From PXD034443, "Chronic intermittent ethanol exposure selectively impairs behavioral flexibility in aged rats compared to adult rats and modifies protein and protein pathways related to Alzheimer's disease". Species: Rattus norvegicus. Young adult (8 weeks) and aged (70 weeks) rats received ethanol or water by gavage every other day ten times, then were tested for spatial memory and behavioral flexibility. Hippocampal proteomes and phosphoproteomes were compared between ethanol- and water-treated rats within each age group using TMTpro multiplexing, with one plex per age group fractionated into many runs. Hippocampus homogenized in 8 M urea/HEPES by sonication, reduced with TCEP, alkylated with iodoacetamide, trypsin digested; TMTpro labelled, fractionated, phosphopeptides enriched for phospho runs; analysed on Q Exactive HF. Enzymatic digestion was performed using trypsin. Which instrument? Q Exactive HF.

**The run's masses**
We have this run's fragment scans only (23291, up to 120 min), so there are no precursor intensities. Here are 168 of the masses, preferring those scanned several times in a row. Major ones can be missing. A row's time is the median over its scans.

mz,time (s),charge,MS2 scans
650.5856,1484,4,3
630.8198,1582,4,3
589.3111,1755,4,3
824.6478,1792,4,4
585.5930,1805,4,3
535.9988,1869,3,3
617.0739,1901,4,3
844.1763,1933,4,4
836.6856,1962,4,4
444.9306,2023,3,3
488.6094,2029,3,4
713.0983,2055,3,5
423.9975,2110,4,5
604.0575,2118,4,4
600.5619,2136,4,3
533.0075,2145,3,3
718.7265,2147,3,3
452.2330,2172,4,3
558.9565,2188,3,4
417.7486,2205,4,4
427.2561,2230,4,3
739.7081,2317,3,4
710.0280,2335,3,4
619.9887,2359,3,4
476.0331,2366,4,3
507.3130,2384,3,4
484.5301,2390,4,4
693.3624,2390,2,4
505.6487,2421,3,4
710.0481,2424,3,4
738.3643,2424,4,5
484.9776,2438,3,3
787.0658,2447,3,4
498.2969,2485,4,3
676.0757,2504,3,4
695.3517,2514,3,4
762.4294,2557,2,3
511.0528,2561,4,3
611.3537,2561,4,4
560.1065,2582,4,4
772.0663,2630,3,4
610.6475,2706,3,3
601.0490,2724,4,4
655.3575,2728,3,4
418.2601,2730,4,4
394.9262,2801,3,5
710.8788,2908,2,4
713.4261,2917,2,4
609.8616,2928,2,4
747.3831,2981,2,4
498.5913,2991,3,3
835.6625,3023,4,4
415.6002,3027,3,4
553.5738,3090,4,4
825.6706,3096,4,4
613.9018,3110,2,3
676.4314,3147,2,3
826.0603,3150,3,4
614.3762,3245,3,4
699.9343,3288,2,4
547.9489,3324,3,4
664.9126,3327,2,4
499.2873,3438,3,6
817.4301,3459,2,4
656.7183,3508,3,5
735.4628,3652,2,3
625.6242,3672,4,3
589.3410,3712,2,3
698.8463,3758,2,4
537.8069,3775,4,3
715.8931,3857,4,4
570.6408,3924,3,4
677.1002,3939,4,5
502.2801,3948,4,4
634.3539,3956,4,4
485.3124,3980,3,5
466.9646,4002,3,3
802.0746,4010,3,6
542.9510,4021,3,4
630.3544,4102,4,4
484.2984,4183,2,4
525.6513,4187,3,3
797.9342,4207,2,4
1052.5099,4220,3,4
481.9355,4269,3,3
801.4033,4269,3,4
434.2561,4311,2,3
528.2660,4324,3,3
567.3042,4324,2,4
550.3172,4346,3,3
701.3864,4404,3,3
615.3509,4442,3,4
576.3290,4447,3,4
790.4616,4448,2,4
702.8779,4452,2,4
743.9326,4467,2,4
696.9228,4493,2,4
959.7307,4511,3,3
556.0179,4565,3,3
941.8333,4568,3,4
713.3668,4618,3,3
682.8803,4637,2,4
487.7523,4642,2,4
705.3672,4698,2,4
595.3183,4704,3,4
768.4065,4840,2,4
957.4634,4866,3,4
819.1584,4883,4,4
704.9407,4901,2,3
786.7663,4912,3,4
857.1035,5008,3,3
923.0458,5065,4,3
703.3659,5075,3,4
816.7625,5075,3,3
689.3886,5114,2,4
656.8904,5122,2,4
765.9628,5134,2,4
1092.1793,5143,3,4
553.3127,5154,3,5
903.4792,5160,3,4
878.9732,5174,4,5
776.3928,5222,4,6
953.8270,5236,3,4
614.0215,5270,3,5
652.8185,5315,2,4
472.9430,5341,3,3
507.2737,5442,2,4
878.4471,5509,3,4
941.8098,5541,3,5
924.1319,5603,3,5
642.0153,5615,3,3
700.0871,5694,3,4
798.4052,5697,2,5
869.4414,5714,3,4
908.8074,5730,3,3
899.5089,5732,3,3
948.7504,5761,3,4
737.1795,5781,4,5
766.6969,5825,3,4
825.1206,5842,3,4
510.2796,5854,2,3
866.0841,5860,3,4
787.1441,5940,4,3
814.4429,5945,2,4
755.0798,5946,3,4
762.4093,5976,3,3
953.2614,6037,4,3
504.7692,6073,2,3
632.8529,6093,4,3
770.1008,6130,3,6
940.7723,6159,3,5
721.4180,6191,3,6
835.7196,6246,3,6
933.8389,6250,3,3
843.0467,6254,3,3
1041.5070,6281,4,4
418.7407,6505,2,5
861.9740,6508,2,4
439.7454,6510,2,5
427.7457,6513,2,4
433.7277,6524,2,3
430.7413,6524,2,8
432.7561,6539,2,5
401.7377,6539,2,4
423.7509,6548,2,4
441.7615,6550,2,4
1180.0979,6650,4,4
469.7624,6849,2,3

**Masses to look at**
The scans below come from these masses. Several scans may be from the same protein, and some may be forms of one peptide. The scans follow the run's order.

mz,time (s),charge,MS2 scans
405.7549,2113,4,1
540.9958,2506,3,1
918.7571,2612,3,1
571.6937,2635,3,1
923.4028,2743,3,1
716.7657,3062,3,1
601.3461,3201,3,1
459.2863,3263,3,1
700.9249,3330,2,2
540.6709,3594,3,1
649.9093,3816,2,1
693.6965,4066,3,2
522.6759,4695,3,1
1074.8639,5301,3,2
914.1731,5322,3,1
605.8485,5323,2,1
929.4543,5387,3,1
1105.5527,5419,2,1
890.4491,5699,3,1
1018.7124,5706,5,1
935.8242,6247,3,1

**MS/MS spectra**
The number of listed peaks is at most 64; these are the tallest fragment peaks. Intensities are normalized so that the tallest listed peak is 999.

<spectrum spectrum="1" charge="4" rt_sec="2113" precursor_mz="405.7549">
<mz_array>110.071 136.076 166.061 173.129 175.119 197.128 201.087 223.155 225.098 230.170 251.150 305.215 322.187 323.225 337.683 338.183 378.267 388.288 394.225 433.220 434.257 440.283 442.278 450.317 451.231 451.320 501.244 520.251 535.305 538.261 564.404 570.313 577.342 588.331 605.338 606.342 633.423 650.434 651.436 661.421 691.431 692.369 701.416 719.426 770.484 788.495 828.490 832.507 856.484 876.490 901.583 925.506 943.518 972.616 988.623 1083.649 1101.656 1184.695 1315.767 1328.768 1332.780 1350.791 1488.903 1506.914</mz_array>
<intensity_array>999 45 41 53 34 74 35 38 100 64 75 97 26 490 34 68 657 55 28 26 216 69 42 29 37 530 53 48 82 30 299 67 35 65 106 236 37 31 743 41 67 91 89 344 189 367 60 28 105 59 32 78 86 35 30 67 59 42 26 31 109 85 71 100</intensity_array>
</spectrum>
Fragment matches: 451.32: y1 +K[TMTpro] | 564.40: y2 +I | 651.44: y3 +S | 788.50: y4 +H | 901.58: y5 +L | 972.62: y6 +A | 1101.66: y7 +E | 719.43: b4 | 832.51: b5 +L | 633.42: y3-H2O | 770.48: y4-H2O | 1083.65: y7-H2O | 1184.70: y8-H2O | 701.42: b4-H2O | 691.43: a4 | 201.09: int EA | 223.16: int LH-CO | 225.10: int HS | 251.15: int LH | 322.19: int ALH | 338.18: int LHS | 451.23: int EALH | 110.07: imm(H) | 305.22: whole tag
Suggested sequence: [TMTpro]-ITEALHSIK[TMTpro] - 99%
Source protein: Carbonic anhydrase 2 (Ca2, P27139)

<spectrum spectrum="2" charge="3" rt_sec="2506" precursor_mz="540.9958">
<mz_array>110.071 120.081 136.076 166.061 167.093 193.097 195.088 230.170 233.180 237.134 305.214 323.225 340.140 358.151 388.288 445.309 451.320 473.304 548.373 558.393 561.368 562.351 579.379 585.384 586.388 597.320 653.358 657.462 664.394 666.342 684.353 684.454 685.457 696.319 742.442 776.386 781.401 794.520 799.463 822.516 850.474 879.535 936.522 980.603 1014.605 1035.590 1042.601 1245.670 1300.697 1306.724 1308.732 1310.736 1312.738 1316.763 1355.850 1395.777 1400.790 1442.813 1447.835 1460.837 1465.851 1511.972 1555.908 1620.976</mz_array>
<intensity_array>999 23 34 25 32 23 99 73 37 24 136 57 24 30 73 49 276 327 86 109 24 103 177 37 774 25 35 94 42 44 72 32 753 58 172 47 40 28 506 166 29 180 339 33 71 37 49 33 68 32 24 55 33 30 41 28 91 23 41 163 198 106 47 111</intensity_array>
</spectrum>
Fragment matches: 451.32: y1 +K[TMTpro] | 579.38: y2 +Q | 742.44: y3 +Y | 799.46: y4 +G | 936.52: y5 +H | 1035.59: y6 +V | 473.30: b2 +[TMTpro]-PA | 586.39: b3 +L | 685.46: b4 +V | 822.52: b5 +H | 879.54: b6 +G | 1042.60: b7 +Y | 561.37: y2-H2O | 562.35: y2-NH3 | 445.31: a2 | 558.39: a3 | 657.46: a4 | 794.52: a5 | 1014.61: a7 | 1620.98: p | 167.09: int HG-CO | 195.09: int HG | 237.13: int VH | 358.15: int HGY | 110.07: imm(H) | 136.08: imm(Y) | 305.21: whole tag
Suggested sequence: [TMTpro]-PALVHGYQK[TMTpro] - 99%
Source protein: ATP-dependent (S)-NAD(P)H-hydrate dehydratase (Naxd, D4AAT7)

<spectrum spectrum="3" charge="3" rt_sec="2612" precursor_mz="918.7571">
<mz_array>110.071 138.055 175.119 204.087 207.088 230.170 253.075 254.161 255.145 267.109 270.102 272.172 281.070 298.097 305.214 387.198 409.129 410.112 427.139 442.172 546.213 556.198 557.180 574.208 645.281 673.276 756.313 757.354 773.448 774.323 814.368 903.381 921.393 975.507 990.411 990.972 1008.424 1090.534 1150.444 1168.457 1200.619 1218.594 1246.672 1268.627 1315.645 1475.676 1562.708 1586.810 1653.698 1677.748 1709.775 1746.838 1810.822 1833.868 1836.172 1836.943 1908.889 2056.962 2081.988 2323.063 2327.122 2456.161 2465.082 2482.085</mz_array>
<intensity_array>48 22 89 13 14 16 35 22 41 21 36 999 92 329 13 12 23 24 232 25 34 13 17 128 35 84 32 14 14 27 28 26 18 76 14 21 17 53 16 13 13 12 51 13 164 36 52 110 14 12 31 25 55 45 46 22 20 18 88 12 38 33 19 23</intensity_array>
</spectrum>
Fragment matches: 175.12: y1 +R | 272.17: y2 +P | 387.20: y3 +D | 757.35: y7 | 814.37: y8 +G | 1246.67: y9 +K[TMTpro] | 1586.81: y13 | 1746.84: y14 +C[Carbamidomethyl] | 1833.87: y15 +S | 990.97: y16++ +F | 2081.99: y17 +T | 298.10: b2 +C[Carbamidomethyl]H | 427.14: b3 +E | 574.21: b4 +F | 673.28: b5 +V | 774.32: b6 +T | 921.39: b7 +F | 1008.42: b8 +S | 1168.46: b9 +C[Carbamidomethyl] | 254.16: y2-H2O | 255.15: y2-NH3 | 409.13: b3-H2O | 556.20: b4-H2O | 756.31: b6-H2O | 903.38: b7-H2O | 990.41: b8-H2O | 1150.44: b9-H2O | 2465.08: b20-H2O | 270.10: a2 | 546.21: a4 | 645.28: a5 | 267.11: int HE | 773.45: int PGADK[TMTpro] | 110.07: imm(H) | 305.21: whole tag
Suggested sequence: C[Carbamidomethyl]HEFVTFSC[Carbamidomethyl]PGADK[TMTpro]GPASDDPR - 99%
Source protein: Protein kinase C beta type (Prkcb, P68403)

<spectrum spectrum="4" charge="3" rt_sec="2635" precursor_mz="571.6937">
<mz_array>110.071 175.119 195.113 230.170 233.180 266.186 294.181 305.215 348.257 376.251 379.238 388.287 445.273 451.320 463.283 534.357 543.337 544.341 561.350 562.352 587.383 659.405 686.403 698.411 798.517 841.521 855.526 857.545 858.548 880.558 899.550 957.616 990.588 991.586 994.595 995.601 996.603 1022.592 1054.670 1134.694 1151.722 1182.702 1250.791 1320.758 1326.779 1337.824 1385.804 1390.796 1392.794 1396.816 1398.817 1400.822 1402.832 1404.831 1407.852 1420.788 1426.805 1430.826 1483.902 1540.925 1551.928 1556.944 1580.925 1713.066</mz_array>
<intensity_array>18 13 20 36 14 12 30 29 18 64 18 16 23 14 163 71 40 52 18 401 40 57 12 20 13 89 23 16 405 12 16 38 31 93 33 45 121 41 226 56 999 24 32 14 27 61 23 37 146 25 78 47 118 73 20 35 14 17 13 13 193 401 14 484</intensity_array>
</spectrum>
Fragment matches: 175.12: y1 +R | 858.55: y5 | 957.62: y6 +V | 1054.67: y7 +P | 1151.72: y8 +P | 1250.79: y9 +V | 1337.82: y10 +S | 376.25: b1 +[TMTpro]-A | 463.28: b2 +S | 562.35: b3 +V | 659.41: b4 +P | 855.53: b6 +PV | 841.52: y5-NH3 | 1134.69: y8-NH3 | 445.27: b2-H2O | 544.34: b3-H2O | 991.59: b8-H2O | 348.26: a1 | 534.36: a3 | 1713.07: p | 195.11: int PP | 294.18: int VPP | 587.38: int PGK[TMTpro] | 880.56: int PPVPGK[TMTpro] | 305.22: whole tag
Suggested sequence: [TMTpro]-ASVPPVPGK[TMTpro]PR - 99%
Source protein: Caskin-1 (Caskin1, Q8VHK2)

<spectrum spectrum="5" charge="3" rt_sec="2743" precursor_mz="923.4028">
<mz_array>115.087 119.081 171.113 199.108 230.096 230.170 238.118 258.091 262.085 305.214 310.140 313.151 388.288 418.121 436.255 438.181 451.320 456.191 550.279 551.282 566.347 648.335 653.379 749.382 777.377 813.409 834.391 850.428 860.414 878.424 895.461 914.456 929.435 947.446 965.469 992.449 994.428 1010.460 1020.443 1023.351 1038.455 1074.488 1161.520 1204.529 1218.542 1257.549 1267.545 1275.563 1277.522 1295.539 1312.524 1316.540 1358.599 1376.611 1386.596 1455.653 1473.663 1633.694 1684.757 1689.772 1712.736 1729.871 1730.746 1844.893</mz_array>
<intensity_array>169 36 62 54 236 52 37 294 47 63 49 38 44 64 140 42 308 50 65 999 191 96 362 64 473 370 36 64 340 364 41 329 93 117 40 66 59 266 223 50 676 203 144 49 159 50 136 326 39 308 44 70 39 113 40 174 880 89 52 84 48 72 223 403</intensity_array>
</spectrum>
Fragment matches: 451.32: y1 +K[TMTpro] | 566.35: y2 +D | 653.38: y3 +S | 813.41: y4 +C[Carbamidomethyl] | 914.46: y5 +T | 1074.49: y6 +C[Carbamidomethyl] | 1161.52: y7 +S | 1218.54: y8 +G | 1275.56: y9 +G | 1376.61: y10 +T | 1473.66: y11 +P | 1633.69: y12 +C[Carbamidomethyl] | 1730.75: y13 +P | 436.26: b1 +[TMTpro]-M | 551.28: b2 +D | 648.34: b3 +P | 777.38: b4 +E | 878.42: b5 +T | 1038.46: b6 +C[Carbamidomethyl] | 1295.54: b8 +PC[Carbamidomethyl] | 1257.55: y9-H2O | 1358.60: y10-H2O | 1455.65: y11-H2O | 1712.74: y13-H2O | 860.41: b5-H2O | 1020.44: b6-H2O | 1277.52: b8-H2O | 749.38: a4 | 850.43: a5 | 1010.46: a6 | 1267.55: a8 | 171.11: int PT-CO | 199.11: int PT | 230.10: int C[Carbamidomethyl]P-CO | 258.09: int C[Carbamidomethyl]P | 262.09: int TC[Carbamidomethyl] | 313.15: int PTGG | 418.12: int C[Carbamidomethyl]PC[Carbamidomethyl] | 456.19: int PC[Carbamidomethyl]PT | 305.21: whole tag
Suggested sequence: [TMTpro]-MDPETC[Carbamidomethyl]PC[Carbamidomethyl]PTGGSC[Carbamidomethyl]TC[Carbamidomethyl]SDK[TMTpro] - 99%
Source protein: Metallothionein-3 (Mt3, P37361)

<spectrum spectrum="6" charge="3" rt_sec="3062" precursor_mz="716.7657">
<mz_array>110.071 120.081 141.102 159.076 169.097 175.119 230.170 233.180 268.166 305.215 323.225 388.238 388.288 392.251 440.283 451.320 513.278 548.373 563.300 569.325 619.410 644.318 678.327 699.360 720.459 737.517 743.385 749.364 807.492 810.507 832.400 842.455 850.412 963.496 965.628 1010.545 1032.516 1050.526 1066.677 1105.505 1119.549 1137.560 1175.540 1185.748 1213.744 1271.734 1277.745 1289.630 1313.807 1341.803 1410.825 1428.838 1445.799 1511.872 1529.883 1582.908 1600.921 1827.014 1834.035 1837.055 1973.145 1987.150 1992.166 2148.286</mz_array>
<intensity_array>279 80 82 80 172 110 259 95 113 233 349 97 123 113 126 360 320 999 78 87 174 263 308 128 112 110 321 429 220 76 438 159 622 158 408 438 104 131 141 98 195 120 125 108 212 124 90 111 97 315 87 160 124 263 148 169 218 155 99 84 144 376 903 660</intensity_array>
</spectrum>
Fragment matches: 451.32: y1 +K[TMTpro] | 548.37: y2 +P | 619.41: y3 +A | 720.46: y4 +T | 807.49: y5 +S | 737.52: b1 +[TMTpro]-K[TMTpro] | 965.63: b3 +LD | 1066.68: b4 +T | 1213.74: b5 +F | 1341.80: b6 +Q | 1428.84: b7 +S | 1529.88: b8 +T | 1600.92: b9 +A | 1410.83: b7-H2O | 1511.87: b8-H2O | 1582.91: b9-H2O | 1185.75: a5 | 1313.81: a6 | 2148.29: p | 120.08: imm(F) | 305.22: whole tag
Suggested sequence: [TMTpro]-K[TMTpro]LDTFQSTAPK[TMTpro] - 99%
Source protein: ATP-dependent RNA helicase (Ddx24, A0A8I6AFW4)

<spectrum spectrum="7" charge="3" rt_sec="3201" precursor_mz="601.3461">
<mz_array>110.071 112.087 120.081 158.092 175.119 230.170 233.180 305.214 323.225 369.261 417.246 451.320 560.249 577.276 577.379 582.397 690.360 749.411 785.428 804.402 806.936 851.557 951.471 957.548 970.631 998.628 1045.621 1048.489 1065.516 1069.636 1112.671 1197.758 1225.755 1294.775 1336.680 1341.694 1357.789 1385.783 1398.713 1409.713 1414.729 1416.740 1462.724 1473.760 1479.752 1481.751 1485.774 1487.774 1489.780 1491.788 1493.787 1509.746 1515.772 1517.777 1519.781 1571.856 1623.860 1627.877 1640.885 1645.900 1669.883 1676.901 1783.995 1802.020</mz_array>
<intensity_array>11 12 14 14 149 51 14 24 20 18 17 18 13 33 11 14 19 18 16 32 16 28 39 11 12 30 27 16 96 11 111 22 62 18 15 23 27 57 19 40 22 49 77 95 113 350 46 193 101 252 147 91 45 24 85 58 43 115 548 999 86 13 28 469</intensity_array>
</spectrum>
Fragment matches: 175.12: y1 +R | 417.25: y3 +LE | 577.28: y4 +C[Carbamidomethyl] | 690.36: y5 +I | 804.40: y6 +N | 951.47: y7 +F | 1065.52: y8 +N | 369.26: b1++ +[TMTpro]-K[TMTpro] | 851.56: b2 +N | 998.63: b3 +F | 1112.67: b4 +N | 1225.76: b5 +I | 1385.78: b6 +C[Carbamidomethyl] | 158.09: y1-NH3 | 560.25: y4-NH3 | 1048.49: y8-NH3 | 970.63: a3 | 1197.76: a5 | 1357.79: a6 | 1802.02: p | 112.09: imm(R-NH3) | 120.08: imm(F) | 305.21: whole tag
Suggested sequence: [TMTpro]-K[TMTpro]NFNIC[Carbamidomethyl]LER - 90%
Source protein: Rabphilin-3A (Rph3a, P47709)

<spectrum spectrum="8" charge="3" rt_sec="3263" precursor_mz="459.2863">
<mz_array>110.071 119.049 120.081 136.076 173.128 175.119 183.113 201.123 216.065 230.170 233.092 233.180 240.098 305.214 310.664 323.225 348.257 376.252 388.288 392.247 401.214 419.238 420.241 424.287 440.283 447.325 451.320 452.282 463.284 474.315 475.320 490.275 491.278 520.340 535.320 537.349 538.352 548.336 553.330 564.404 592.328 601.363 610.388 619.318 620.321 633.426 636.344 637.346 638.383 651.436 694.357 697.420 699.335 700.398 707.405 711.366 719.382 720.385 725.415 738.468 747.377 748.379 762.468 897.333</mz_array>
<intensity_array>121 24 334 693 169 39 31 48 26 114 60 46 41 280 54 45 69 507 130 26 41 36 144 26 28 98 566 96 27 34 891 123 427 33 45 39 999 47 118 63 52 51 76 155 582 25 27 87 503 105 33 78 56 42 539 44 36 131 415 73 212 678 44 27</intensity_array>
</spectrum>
Fragment matches: 451.32: y1 +K[TMTpro] | 538.35: y2 +S | 651.44: y3 +L | 738.47: y4 +S | 638.38: b3 +[TMTpro]-GYL | 725.42: b4 +S | 520.34: y2-H2O | 633.43: y3-H2O | 707.41: b4-H2O | 610.39: a3 | 697.42: a4 | 136.08: imm(Y) | 305.21: whole tag
Suggested sequence: [TMTpro]-GYLSLSK[TMTpro] - 85%; alternatively [TMTpro]-GLYSLSK[TMTpro] - 5%
Two adjacent residues could be the other way round.
Source protein: Phosphatidylserine lipase ABHD16A (Abhd16a, Q6MG55)

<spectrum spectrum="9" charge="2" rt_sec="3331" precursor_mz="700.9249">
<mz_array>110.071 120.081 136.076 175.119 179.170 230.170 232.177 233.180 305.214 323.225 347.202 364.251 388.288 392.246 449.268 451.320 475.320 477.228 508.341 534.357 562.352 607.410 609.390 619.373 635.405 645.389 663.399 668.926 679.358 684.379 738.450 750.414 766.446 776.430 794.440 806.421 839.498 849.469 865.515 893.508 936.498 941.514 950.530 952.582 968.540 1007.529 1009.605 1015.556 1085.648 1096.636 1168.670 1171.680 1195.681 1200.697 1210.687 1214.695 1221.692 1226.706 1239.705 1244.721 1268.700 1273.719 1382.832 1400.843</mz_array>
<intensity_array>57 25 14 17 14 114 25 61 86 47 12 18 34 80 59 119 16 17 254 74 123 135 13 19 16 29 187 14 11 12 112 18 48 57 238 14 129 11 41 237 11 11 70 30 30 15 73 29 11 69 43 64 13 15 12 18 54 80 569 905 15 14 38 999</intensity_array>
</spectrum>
Fragment matches: 451.32: y1 +K[TMTpro] | 508.34: y2 +G | 607.41: y3 +V | 738.45: y4 +M | 839.50: y5 +T | 952.58: y6 +L | 1009.61: y7 +G | 392.25: b1 +[TMTpro]-S | 449.27: b2 +G | 562.35: b3 +L | 663.40: b4 +T | 794.44: b5 +M | 893.51: b6 +V | 950.53: b7 +G | 645.39: b4-H2O | 776.43: b5-H2O | 364.25: a1 | 534.36: a3 | 635.41: a4 | 766.45: a5 | 865.52: a6 | 1400.84: p | 305.21: whole tag
Suggested sequence: [TMTpro]-SGLTMVGK[TMTpro] - 99%
Source protein: BCAS3 microtubule associated cell migration factor (Bcas3, A0A8I6APN6)

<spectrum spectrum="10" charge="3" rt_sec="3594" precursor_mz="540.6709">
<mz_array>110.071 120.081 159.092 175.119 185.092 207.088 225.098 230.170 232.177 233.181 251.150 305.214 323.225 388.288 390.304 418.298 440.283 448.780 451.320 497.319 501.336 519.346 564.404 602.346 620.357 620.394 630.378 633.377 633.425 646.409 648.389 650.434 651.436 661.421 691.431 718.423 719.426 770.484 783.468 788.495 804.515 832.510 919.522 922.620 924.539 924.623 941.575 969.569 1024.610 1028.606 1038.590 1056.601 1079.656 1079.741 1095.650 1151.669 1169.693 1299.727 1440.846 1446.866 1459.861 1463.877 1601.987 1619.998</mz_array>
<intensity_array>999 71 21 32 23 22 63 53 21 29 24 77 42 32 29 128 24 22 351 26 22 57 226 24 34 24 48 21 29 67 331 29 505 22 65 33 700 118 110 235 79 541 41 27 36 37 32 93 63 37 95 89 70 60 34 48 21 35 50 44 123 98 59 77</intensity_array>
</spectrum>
Same neutral mass as scan 1, in a different charge state, but 25 min later. Shared peaks include that scan's b4, b5, y1, y2, y3 and y4.
Fragment matches: 451.32: y1 +K[TMTpro] | 564.40: y2 +I | 651.44: y3 +S | 788.50: y4 +H | 418.30: b1 +[TMTpro]-I | 519.35: b2 +T | 648.39: b3 +E | 719.43: b4 +A | 832.51: b5 +L | 969.57: b6 +H | 1056.60: b7 +S | 1169.69: b8 +I | 633.43: y3-H2O | 770.48: y4-H2O | 501.34: b2-H2O | 630.38: b3-H2O | 1038.59: b7-H2O | 1151.67: b8-H2O | 390.30: a1 | 620.39: a3 | 691.43: a4 | 804.52: a5 | 941.58: a6 | 1028.61: a7 | 1620.00: p | 207.09: int HS-H2O | 225.10: int HS | 251.15: int LH | 110.07: imm(H) | 305.21: whole tag
Suggested sequence: [TMTpro]-ITEALHSIK[TMTpro] - 99%
Source protein: Carbonic anhydrase 2 (Ca2, P27139)

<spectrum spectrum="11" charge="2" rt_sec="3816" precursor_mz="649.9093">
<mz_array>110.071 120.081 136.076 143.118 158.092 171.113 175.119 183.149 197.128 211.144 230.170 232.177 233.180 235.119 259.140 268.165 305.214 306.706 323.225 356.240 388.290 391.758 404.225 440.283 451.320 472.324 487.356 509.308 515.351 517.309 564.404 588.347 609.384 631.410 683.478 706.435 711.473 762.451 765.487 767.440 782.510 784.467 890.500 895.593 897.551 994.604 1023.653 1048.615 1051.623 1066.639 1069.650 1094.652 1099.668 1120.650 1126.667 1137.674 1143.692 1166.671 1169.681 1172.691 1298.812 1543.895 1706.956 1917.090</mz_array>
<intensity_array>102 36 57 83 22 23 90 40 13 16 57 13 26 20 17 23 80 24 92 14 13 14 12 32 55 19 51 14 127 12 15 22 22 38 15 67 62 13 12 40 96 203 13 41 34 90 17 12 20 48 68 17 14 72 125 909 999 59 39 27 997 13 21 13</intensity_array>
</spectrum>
Fragment matches: 175.12: y1 +R | 404.23: y3 +QT | 517.31: y4 +L | 588.35: y5 +A | 784.47: y7 +PV | 897.55: y8 +L | 515.35: b2 +[TMTpro]-PL | 711.47: b4 +PV | 782.51: b5 +A | 895.59: b6 +L | 1023.65: b7 +Q | 158.09: y1-NH3 | 259.14: y2-NH3 | 767.44: y7-NH3 | 487.36: a2 | 683.48: a4 | 1298.81: p | 305.21: whole tag
Suggested sequence: [TMTpro]-PLPVALQTR - 99%
Source protein: Polyglutamine-binding protein 1 (Pqbp1, Q6PCT5)

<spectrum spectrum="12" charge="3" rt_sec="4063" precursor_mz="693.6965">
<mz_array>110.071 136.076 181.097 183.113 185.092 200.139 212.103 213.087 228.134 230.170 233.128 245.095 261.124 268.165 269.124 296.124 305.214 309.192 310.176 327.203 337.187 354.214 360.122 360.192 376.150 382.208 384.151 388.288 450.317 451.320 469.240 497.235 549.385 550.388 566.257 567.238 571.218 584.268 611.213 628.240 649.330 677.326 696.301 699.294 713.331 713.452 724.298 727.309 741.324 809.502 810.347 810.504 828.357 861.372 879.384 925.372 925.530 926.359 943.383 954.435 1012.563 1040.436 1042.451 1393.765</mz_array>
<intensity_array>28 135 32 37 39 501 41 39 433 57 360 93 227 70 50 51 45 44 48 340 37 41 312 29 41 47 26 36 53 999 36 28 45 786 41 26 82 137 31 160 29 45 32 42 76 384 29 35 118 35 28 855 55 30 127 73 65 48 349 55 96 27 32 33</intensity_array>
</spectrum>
Fragment matches: 451.32: y1 +K[TMTpro] | 550.39: y2 +V | 713.45: y3 +Y | 810.50: y4 +P | 925.53: y5 +D | 1012.56: y6 +S | 1393.77: y10 | 228.13: b2 +NL | 327.20: b3 +V | 954.44: b9 | 309.19: b3-H2O | 310.18: b3-NH3 | 200.14: a2 | 185.09: int DP-CO | 212.10: int PN | 213.09: int DP | 233.13: int PY-CO | 245.10: int PM[Oxidation] | 261.12: int PY | 269.12: int PNG | 360.12: int PM[Oxidation]D | 360.19: int PYV | 376.15: int DPY | 382.21: int PNGL | 384.15: int DPNG | 469.24: int PNGLS | 571.22: int PM[Oxidation]DPN | 584.27: int PNGLSD | 628.24: int PM[Oxidation]DPNG | 136.08: imm(Y) | 305.21: whole tag
Suggested sequence: NLVPM[Oxidation]DPNGLSDPYVK[TMTpro] - 85%; alternatively NLVP[Oxidation]MDPNGLSDPYVK[TMTpro] - 10%
The peaks do not settle the modification site.
Source protein: Protein kinase C beta type (Prkcb, P68403)

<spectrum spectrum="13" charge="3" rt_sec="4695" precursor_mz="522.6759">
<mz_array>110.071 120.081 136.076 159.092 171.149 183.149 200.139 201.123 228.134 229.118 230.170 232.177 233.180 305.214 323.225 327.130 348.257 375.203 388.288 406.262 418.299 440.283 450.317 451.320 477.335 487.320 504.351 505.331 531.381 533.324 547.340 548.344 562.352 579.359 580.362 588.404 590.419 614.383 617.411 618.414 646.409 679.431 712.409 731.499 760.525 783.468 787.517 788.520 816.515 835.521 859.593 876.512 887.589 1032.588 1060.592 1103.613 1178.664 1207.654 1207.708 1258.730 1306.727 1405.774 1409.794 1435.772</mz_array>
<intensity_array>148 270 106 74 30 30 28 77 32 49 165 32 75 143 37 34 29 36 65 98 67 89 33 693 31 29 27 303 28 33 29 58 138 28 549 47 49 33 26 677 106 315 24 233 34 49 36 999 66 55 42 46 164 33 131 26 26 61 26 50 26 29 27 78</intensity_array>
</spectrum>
Fragment matches: 451.32: y1 +K[TMTpro] | 580.36: y2 +E | 679.43: y3 +V | 835.52: y5 +GV | 406.26: b1 +[TMTpro]-T | 505.33: b2 +V | 618.41: b3 +L | 731.50: b4 +L | 788.52: b5 +G | 887.59: b6 +V | 562.35: y2-H2O | 487.32: b2-H2O | 477.34: a2 | 590.42: a3 | 760.53: a5 | 859.59: a6 | 201.12: int VE-CO | 229.12: int VE | 305.21: whole tag
Suggested sequence: [TMTpro]-TVLLGVVEK[TMTpro] - 99%
Source protein: KIAA1549 homolog (Kiaa1549, D3Z9D0)

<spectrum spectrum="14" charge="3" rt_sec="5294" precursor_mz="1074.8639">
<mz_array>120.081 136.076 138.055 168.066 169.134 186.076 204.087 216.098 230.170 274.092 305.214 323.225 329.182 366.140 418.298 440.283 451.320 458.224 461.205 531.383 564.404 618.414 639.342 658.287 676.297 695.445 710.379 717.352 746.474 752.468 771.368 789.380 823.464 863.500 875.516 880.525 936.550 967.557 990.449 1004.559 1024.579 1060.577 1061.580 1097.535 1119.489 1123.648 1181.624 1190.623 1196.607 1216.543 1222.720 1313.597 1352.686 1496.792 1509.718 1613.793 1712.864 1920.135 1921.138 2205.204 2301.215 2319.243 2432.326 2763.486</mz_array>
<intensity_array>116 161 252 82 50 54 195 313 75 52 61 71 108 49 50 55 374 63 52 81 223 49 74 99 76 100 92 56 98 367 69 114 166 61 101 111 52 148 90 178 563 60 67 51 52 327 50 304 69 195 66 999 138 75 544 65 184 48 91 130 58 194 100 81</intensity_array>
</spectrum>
Fragment matches: 717.35: y6 | 990.45: y9 +GSE | 1119.49: y10 +E | 1216.54: y11 +P | 1313.60: y12 +P | 1509.72: y14 +PV | 418.30: b1 +[TMTpro]-L | 531.38: b2 +L | 618.41: b3 +S | 746.47: b4 +Q | 875.52: b5 +E | 1004.56: b6 +E | 1061.58: b7 +G | 1190.62: b8 +E | 329.18: int LSQ | 458.22: int LSQE | 120.08: imm(F) | 136.08: imm(Y) | 305.21: whole tag
Suggested sequence: [TMTpro]-LLSQEEGEYFNVPVPPEGSEGNEELR - 99%
Source protein: Protein kinase C beta type (Prkcb, P68403)

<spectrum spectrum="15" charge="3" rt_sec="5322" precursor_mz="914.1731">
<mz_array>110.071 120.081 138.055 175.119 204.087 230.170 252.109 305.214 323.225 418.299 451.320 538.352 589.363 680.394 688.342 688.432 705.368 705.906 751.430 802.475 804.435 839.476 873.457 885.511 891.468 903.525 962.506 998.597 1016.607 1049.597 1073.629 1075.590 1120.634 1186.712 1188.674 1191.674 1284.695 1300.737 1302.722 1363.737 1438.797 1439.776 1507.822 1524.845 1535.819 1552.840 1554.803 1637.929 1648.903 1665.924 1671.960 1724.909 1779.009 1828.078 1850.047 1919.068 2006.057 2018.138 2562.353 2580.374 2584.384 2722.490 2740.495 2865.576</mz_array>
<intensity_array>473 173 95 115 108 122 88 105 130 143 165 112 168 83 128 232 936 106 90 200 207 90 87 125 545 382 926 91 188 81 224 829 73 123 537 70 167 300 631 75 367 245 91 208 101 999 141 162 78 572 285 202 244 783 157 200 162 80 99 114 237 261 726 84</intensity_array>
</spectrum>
Fragment matches: 175.12: y1 +R | 705.37: y7 | 804.44: y8 +V | 891.47: y9 +S | 962.51: y10 +A | 1075.59: y11 +L | 1188.67: y12 +L | 1302.72: y13 +N | 1439.78: y14 +H | 1554.80: y15 +D | 1724.91: y17 +GL | 418.30: b1 +[TMTpro]-L | 589.36: b3 +GN | 688.43: b4 +V | 802.48: b5 +N | 903.53: b6 +T | 1016.61: b7 +L | 1073.63: b8 +G | 1186.71: b9 +L | 1438.80: b11 +DH | 1552.84: b12 +N | 1665.92: b13 +L | 1779.01: b14 +L | 1850.05: b15 +A | 688.34: y7-NH3 | 873.46: y9-H2O | 885.51: b6-H2O | 998.60: b7-H2O | 1535.82: b12-NH3 | 1648.90: b13-NH3 | 1919.07: b16-H2O | 2018.14: b17-H2O | 1524.85: a12 | 1637.93: a13 | 2740.50: p | 252.11: int HN | 110.07: imm(H) | 120.08: imm(F) | 305.21: whole tag
Suggested sequence: [TMTpro]-LGNVNTLGLDHNLLASVPAGAFSR - 99%
Source protein: Leucine-rich repeat and fibronectin type-III domain-containing protein 3 (Lrfn3, B0BNK7)
Another precursor seems to contribute: [TMTpro]-DFLAGGIAAAVSK[TMTpro] (2+, m/z 914.55): 451.32: y1 | 538.35: y2 | 680.39: b3 | 751.43: b4 | 1049.60: b8 | 1120.63: b9 | 1191.67: b10

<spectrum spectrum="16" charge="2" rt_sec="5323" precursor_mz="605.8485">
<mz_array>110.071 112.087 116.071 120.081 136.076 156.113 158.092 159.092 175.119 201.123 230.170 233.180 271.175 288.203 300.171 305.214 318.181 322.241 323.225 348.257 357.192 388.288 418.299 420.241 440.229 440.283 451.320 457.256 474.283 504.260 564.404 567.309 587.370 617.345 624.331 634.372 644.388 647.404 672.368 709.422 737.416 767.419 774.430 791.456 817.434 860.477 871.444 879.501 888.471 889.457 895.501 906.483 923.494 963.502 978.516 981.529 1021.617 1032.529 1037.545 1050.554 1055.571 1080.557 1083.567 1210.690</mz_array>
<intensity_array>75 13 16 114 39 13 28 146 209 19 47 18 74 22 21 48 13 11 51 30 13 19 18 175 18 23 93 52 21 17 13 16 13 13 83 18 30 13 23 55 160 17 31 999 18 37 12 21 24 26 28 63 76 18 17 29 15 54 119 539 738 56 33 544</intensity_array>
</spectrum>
Fragment matches: 175.12: y1 +R | 288.20: y2 +L | 474.28: y3 +W | 587.37: y4 +I | 644.39: y5 +G | 791.46: y6 +F | 420.24: b1 +[TMTpro]-N[Deamidated] | 567.31: b2 +F | 624.33: b3 +G | 737.42: b4 +I | 923.49: b5 +W | 158.09: y1-NH3 | 271.18: y2-NH3 | 457.26: y3-NH3 | 774.43: y6-NH3 | 709.42: a4 | 895.50: a5 | 1210.69: p | 300.17: int IW | 318.18: int FGI | 357.19: int GIW | 504.26: int FGIW | 112.09: imm(R-NH3) | 120.08: imm(F) | 159.09: imm(W) | 305.21: whole tag
Suggested sequence: [TMTpro]-N[Deamidated]FGIWLR - 99%
Source protein: Large ribosomal subunit protein eL20 (Rpl18a, P62718)

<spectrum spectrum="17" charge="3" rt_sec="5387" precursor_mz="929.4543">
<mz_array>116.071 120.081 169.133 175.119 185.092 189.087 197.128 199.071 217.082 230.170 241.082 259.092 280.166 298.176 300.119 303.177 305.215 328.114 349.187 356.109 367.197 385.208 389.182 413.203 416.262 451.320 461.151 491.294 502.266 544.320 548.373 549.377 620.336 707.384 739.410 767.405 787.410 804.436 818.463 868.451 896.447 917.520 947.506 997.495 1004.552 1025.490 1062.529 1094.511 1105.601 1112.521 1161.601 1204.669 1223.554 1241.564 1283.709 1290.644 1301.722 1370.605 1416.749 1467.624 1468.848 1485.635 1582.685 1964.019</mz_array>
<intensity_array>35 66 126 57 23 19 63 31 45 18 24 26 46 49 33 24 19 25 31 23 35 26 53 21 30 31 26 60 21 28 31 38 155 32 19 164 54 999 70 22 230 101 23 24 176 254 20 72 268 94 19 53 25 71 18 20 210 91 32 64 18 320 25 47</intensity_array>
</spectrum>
Fragment matches: 175.12: y1 +R | 303.18: y2 +Q | 416.26: y3 +L | 544.32: y4 +Q | 707.38: y5 +Y | 804.44: y6 +P | 917.52: y7 +I | 1004.55: y8 +S | 1105.60: y9 +T | 1204.67: y10 +V | 1301.72: y11 +P | 1416.75: y12 +D | 491.29: b1 +[TMTpro]-W | 620.34: b2 +E | 767.41: b3 +F | 896.45: b4 +E | 1025.49: b5 +E | 1112.52: b6 +S | 1241.56: b7 +E | 1370.61: b8 +E | 1485.64: b9 +D | 1582.69: b10 +P | 787.41: y6-NH3 | 1283.71: y11-H2O | 1094.51: b6-H2O | 1223.55: b7-H2O | 1467.62: b9-H2O | 739.41: a3 | 868.45: a4 | 997.50: a5 | 169.13: int PV-CO | 189.09: int TS | 197.13: int PV | 199.07: int ES-H2O | 217.08: int ES | 241.08: int EE-H2O | 259.09: int EE | 280.17: int PVT-H2O | 298.18: int PVT | 385.21: int PVTS | 389.18: int PYQ | 413.20: int DPVT | 461.15: int SEED | 502.27: int IPYQ | 120.08: imm(F) | 305.22: whole tag
Suggested sequence: [TMTpro]-WEFEESEEDPVTSIPYQLQR - 99%
Source protein: Ubiquitin carboxyl-terminal hydrolase 47 (Usp47, A0A8I6A571)

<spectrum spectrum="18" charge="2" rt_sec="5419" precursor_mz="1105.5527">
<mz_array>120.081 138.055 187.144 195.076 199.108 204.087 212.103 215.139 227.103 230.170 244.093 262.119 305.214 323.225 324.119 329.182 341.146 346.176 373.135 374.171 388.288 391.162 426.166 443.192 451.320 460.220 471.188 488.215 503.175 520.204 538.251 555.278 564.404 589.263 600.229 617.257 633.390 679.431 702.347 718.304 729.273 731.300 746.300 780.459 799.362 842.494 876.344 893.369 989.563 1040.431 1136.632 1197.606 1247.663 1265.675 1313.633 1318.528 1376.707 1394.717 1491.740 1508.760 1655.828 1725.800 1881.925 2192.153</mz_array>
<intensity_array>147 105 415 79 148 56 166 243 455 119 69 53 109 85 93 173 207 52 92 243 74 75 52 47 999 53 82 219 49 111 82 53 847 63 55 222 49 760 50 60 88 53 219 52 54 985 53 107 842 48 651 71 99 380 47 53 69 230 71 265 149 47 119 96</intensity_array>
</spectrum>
Fragment matches: 451.32: y1 +K[TMTpro] | 564.40: y2 +I | 679.43: y3 +D | 842.49: y4 +Y | 989.56: y5 +F | 1136.63: y6 +F | 1265.68: y7 +E | 1394.72: y8 +E | 1508.76: y9 +N | 1655.83: y10 +F | 1881.93: y12 +PE | 215.14: b2 +TL | 329.18: b3 +N | 555.28: b5 +PE | 702.35: b6 +F | 1247.66: y7-H2O | 1376.71: y8-H2O | 1491.74: y9-NH3 | 538.25: b5-NH3 | 799.36: b7-NH3 | 187.14: a2 | 199.11: int PE-CO | 212.10: int NP | 227.10: int PE | 244.09: int NE | 262.12: int FN | 341.15: int NPE | 373.14: int NEE | 374.17: int PEF | 391.16: int EFN | 426.17: int FYD | 488.22: int NPEF | 520.20: int EFNE | 617.26: int PEFNE | 746.30: int PEFNEE | 120.08: imm(F) | 305.21: whole tag
Suggested sequence: TLNPEFNEEFFYDIK[TMTpro] - 99%
Source protein: Rabphilin-3A (Rph3a, P47709)

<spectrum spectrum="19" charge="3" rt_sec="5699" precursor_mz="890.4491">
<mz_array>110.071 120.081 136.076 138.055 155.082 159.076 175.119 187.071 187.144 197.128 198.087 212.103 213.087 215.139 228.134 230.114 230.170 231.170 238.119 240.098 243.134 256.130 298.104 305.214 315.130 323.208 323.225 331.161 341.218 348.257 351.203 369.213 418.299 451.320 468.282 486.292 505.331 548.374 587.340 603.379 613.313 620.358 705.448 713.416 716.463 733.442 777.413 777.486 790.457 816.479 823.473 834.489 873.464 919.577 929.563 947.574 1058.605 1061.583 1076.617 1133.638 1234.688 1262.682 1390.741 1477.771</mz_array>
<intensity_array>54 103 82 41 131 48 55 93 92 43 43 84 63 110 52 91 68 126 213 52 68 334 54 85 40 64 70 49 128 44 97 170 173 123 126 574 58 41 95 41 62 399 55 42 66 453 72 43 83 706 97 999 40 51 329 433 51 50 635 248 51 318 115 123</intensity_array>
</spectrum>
Fragment matches: 231.17: y2 +LV | 486.29: y5 +PGT | 587.34: y6 +T | 418.30: b1 +[TMTpro]-L | 505.33: b2 +S | 620.36: b3 +D | 733.44: b4 +L | 834.49: b5 +T | 947.57: b6 +L | 1076.62: b7 +E | 1133.64: b8 +G | 1262.68: b9 +E | 1390.74: b10 +Q | 1477.77: b11 +S | 468.28: y5-H2O | 816.48: b5-H2O | 929.56: b6-H2O | 1058.61: b7-H2O | 705.45: a4 | 919.58: a6 | 1234.69: a9 | 155.08: int PG | 159.08: int GT | 187.07: int EG | 187.14: int LT-CO | 197.13: int LT-H2O | 212.10: int TQ-H2O | 215.14: int LT | 230.11: int TQ | 238.12: int TPG-H2O | 243.13: int LE | 256.13: int TPG | 315.13: int GEQ | 331.16: int TQT | 369.21: int PGTL | 305.21: whole tag
Suggested sequence: [TMTpro]-LSDLTLEGEQSSSSDTQTPGTLV - 99%
Source protein: Coiled-coil domain containing 120 (Ccdc120, A0ABK0L0U5)

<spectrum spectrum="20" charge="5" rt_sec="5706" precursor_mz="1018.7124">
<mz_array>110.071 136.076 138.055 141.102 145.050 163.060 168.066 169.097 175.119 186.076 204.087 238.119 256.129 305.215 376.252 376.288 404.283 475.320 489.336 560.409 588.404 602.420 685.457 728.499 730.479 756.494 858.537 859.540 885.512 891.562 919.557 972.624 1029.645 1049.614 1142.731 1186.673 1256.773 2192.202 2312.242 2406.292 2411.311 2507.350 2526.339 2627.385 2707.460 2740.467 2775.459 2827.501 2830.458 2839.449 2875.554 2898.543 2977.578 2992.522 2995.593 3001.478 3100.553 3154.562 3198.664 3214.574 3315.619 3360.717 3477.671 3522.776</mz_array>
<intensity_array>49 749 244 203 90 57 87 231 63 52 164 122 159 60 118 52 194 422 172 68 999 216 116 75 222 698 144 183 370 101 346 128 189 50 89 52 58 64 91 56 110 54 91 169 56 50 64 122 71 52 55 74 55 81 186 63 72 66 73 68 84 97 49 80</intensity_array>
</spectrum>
Fragment matches: nothing assigned
Suggested sequence: no confident match

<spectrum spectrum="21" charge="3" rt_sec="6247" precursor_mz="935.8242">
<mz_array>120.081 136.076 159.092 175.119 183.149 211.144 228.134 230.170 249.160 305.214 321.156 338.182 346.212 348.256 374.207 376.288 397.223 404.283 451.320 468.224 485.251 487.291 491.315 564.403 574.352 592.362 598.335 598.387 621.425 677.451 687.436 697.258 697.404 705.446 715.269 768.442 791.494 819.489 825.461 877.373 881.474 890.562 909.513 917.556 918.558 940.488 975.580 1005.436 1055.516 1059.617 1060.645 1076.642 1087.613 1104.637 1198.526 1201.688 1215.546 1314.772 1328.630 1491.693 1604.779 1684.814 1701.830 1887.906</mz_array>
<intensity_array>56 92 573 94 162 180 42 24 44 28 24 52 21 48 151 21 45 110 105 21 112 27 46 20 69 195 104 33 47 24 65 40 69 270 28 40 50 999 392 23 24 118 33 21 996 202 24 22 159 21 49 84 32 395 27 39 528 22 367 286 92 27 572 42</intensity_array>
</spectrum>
Fragment matches: 175.12: y1 +R | 338.18: y2 +Y | 485.25: y3 +F | 598.34: y4 +I | 697.40: y5 +V | 768.44: y6 +A | 825.46: y7 +G | 940.49: y8 +D | 1055.52: y9 +D | 1215.55: y10 +C[Carbamidomethyl] | 1328.63: y11 +I | 1491.69: y12 +Y | 1604.78: y13 +L | 1701.83: y14 +P | 1887.91: y15 +W | 404.28: b1 +[TMTpro]-V | 491.32: b2 +S | 592.36: b3 +T | 705.45: b4 +L | 819.49: b5 +N | 918.56: b6 +V | 1104.64: b7 +W | 1201.69: b8 +P | 1314.77: b9 +L | 321.16: y2-NH3 | 468.22: y3-NH3 | 1198.53: y10-NH3 | 1684.81: y14-NH3 | 574.35: b3-H2O | 687.44: b4-H2O | 1087.61: b7-NH3 | 376.29: a1 | 677.45: a4 | 791.49: a5 | 890.56: a6 | 1076.64: a7 | 183.15: int PL-CO | 211.14: int PL | 228.13: int LN | 374.21: int PLY | 397.22: int WPL | 487.29: int PLYI | 120.08: imm(F) | 136.08: imm(Y) | 159.09: imm(W) | 305.21: whole tag
Suggested sequence: [TMTpro]-VSTLNVWPLYIC[Carbamidomethyl]DDGAVIFYR - 99%
Source protein: Ubiquitin carboxyl-terminal hydrolase 47 (Usp47, A0A8I6A571)

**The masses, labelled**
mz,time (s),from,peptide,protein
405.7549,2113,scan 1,[TMTpro]-ITEALHSIK[TMTpro],Ca2
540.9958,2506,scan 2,[TMTpro]-PALVHGYQK[TMTpro],Naxd
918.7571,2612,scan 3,C[Carbamidomethyl]HEFVTFSC[Carbamidomethyl]PGADK[TMTpro]GPASDDPR,Prkcb
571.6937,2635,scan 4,[TMTpro]-ASVPPVPGK[TMTpro]PR,Caskin1
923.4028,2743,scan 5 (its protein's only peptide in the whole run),[TMTpro]-MDPETC[Carbamidomethyl]PC[Carbamidomethyl]PTGGSC[Carbamidomethyl]TC[Carbamidomethyl]SDK[TMTpro],Mt3 (rests on one peptide)
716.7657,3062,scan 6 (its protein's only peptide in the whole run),[TMTpro]-K[TMTpro]LDTFQSTAPK[TMTpro],Ddx24 (rests on one peptide)
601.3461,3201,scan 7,[TMTpro]-K[TMTpro]NFNIC[Carbamidomethyl]LER,Rph3a
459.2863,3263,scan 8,[TMTpro]-GYLSLSK[TMTpro],Abhd16a
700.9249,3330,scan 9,[TMTpro]-SGLTMVGK[TMTpro],Bcas3
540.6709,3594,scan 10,[TMTpro]-ITEALHSIK[TMTpro],Ca2
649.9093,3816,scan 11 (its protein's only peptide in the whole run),[TMTpro]-PLPVALQTR,Pqbp1 (rests on one peptide)
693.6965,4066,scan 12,NLVPM[Oxidation]DPNGLSDPYVK[TMTpro] (site uncertain),Prkcb
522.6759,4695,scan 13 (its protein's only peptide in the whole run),[TMTpro]-TVLLGVVEK[TMTpro],KIAA1549 homolog (D3Z9D0) (rests on one peptide)
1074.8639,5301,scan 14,[TMTpro]-LLSQEEGEYFNVPVPPEGSEGNEELR,Prkcb
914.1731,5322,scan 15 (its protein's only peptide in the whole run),[TMTpro]-LGNVNTLGLDHNLLASVPAGAFSR,Lrfn3 (rests on one peptide)
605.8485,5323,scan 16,[TMTpro]-N[Deamidated]FGIWLR,Rpl18a
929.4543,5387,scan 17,[TMTpro]-WEFEESEEDPVTSIPYQLQR,Usp47
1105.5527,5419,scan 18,TLNPEFNEEFFYDIK[TMTpro],Rph3a
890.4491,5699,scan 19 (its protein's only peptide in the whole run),[TMTpro]-LSDLTLEGEQSSSSDTQTPGTLV,Ccdc120 (rests on one peptide)
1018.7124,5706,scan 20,unknown,-
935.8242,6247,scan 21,[TMTpro]-VSTLNVWPLYIC[Carbamidomethyl]DDGAVIFYR,Usp47

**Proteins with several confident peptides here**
- Scans 3, 12 and 14: 3 peptides of Protein kinase C beta type (Prkcb, P68403). These scans cover residues 78-99, 182-197 and 277-302 of its 671 residues.
- Scans 7 and 18: 2 peptides of Rabphilin-3A (Rph3a, P47709). These scans cover residues 500-508 and 602-616 of its 684 residues.
- Scans 17 and 21: 2 peptides of Ubiquitin carboxyl-terminal hydrolase 47 (Usp47, A0A8I6A571). These scans cover residues 219-238 and 1318-1338 of its 1395 residues.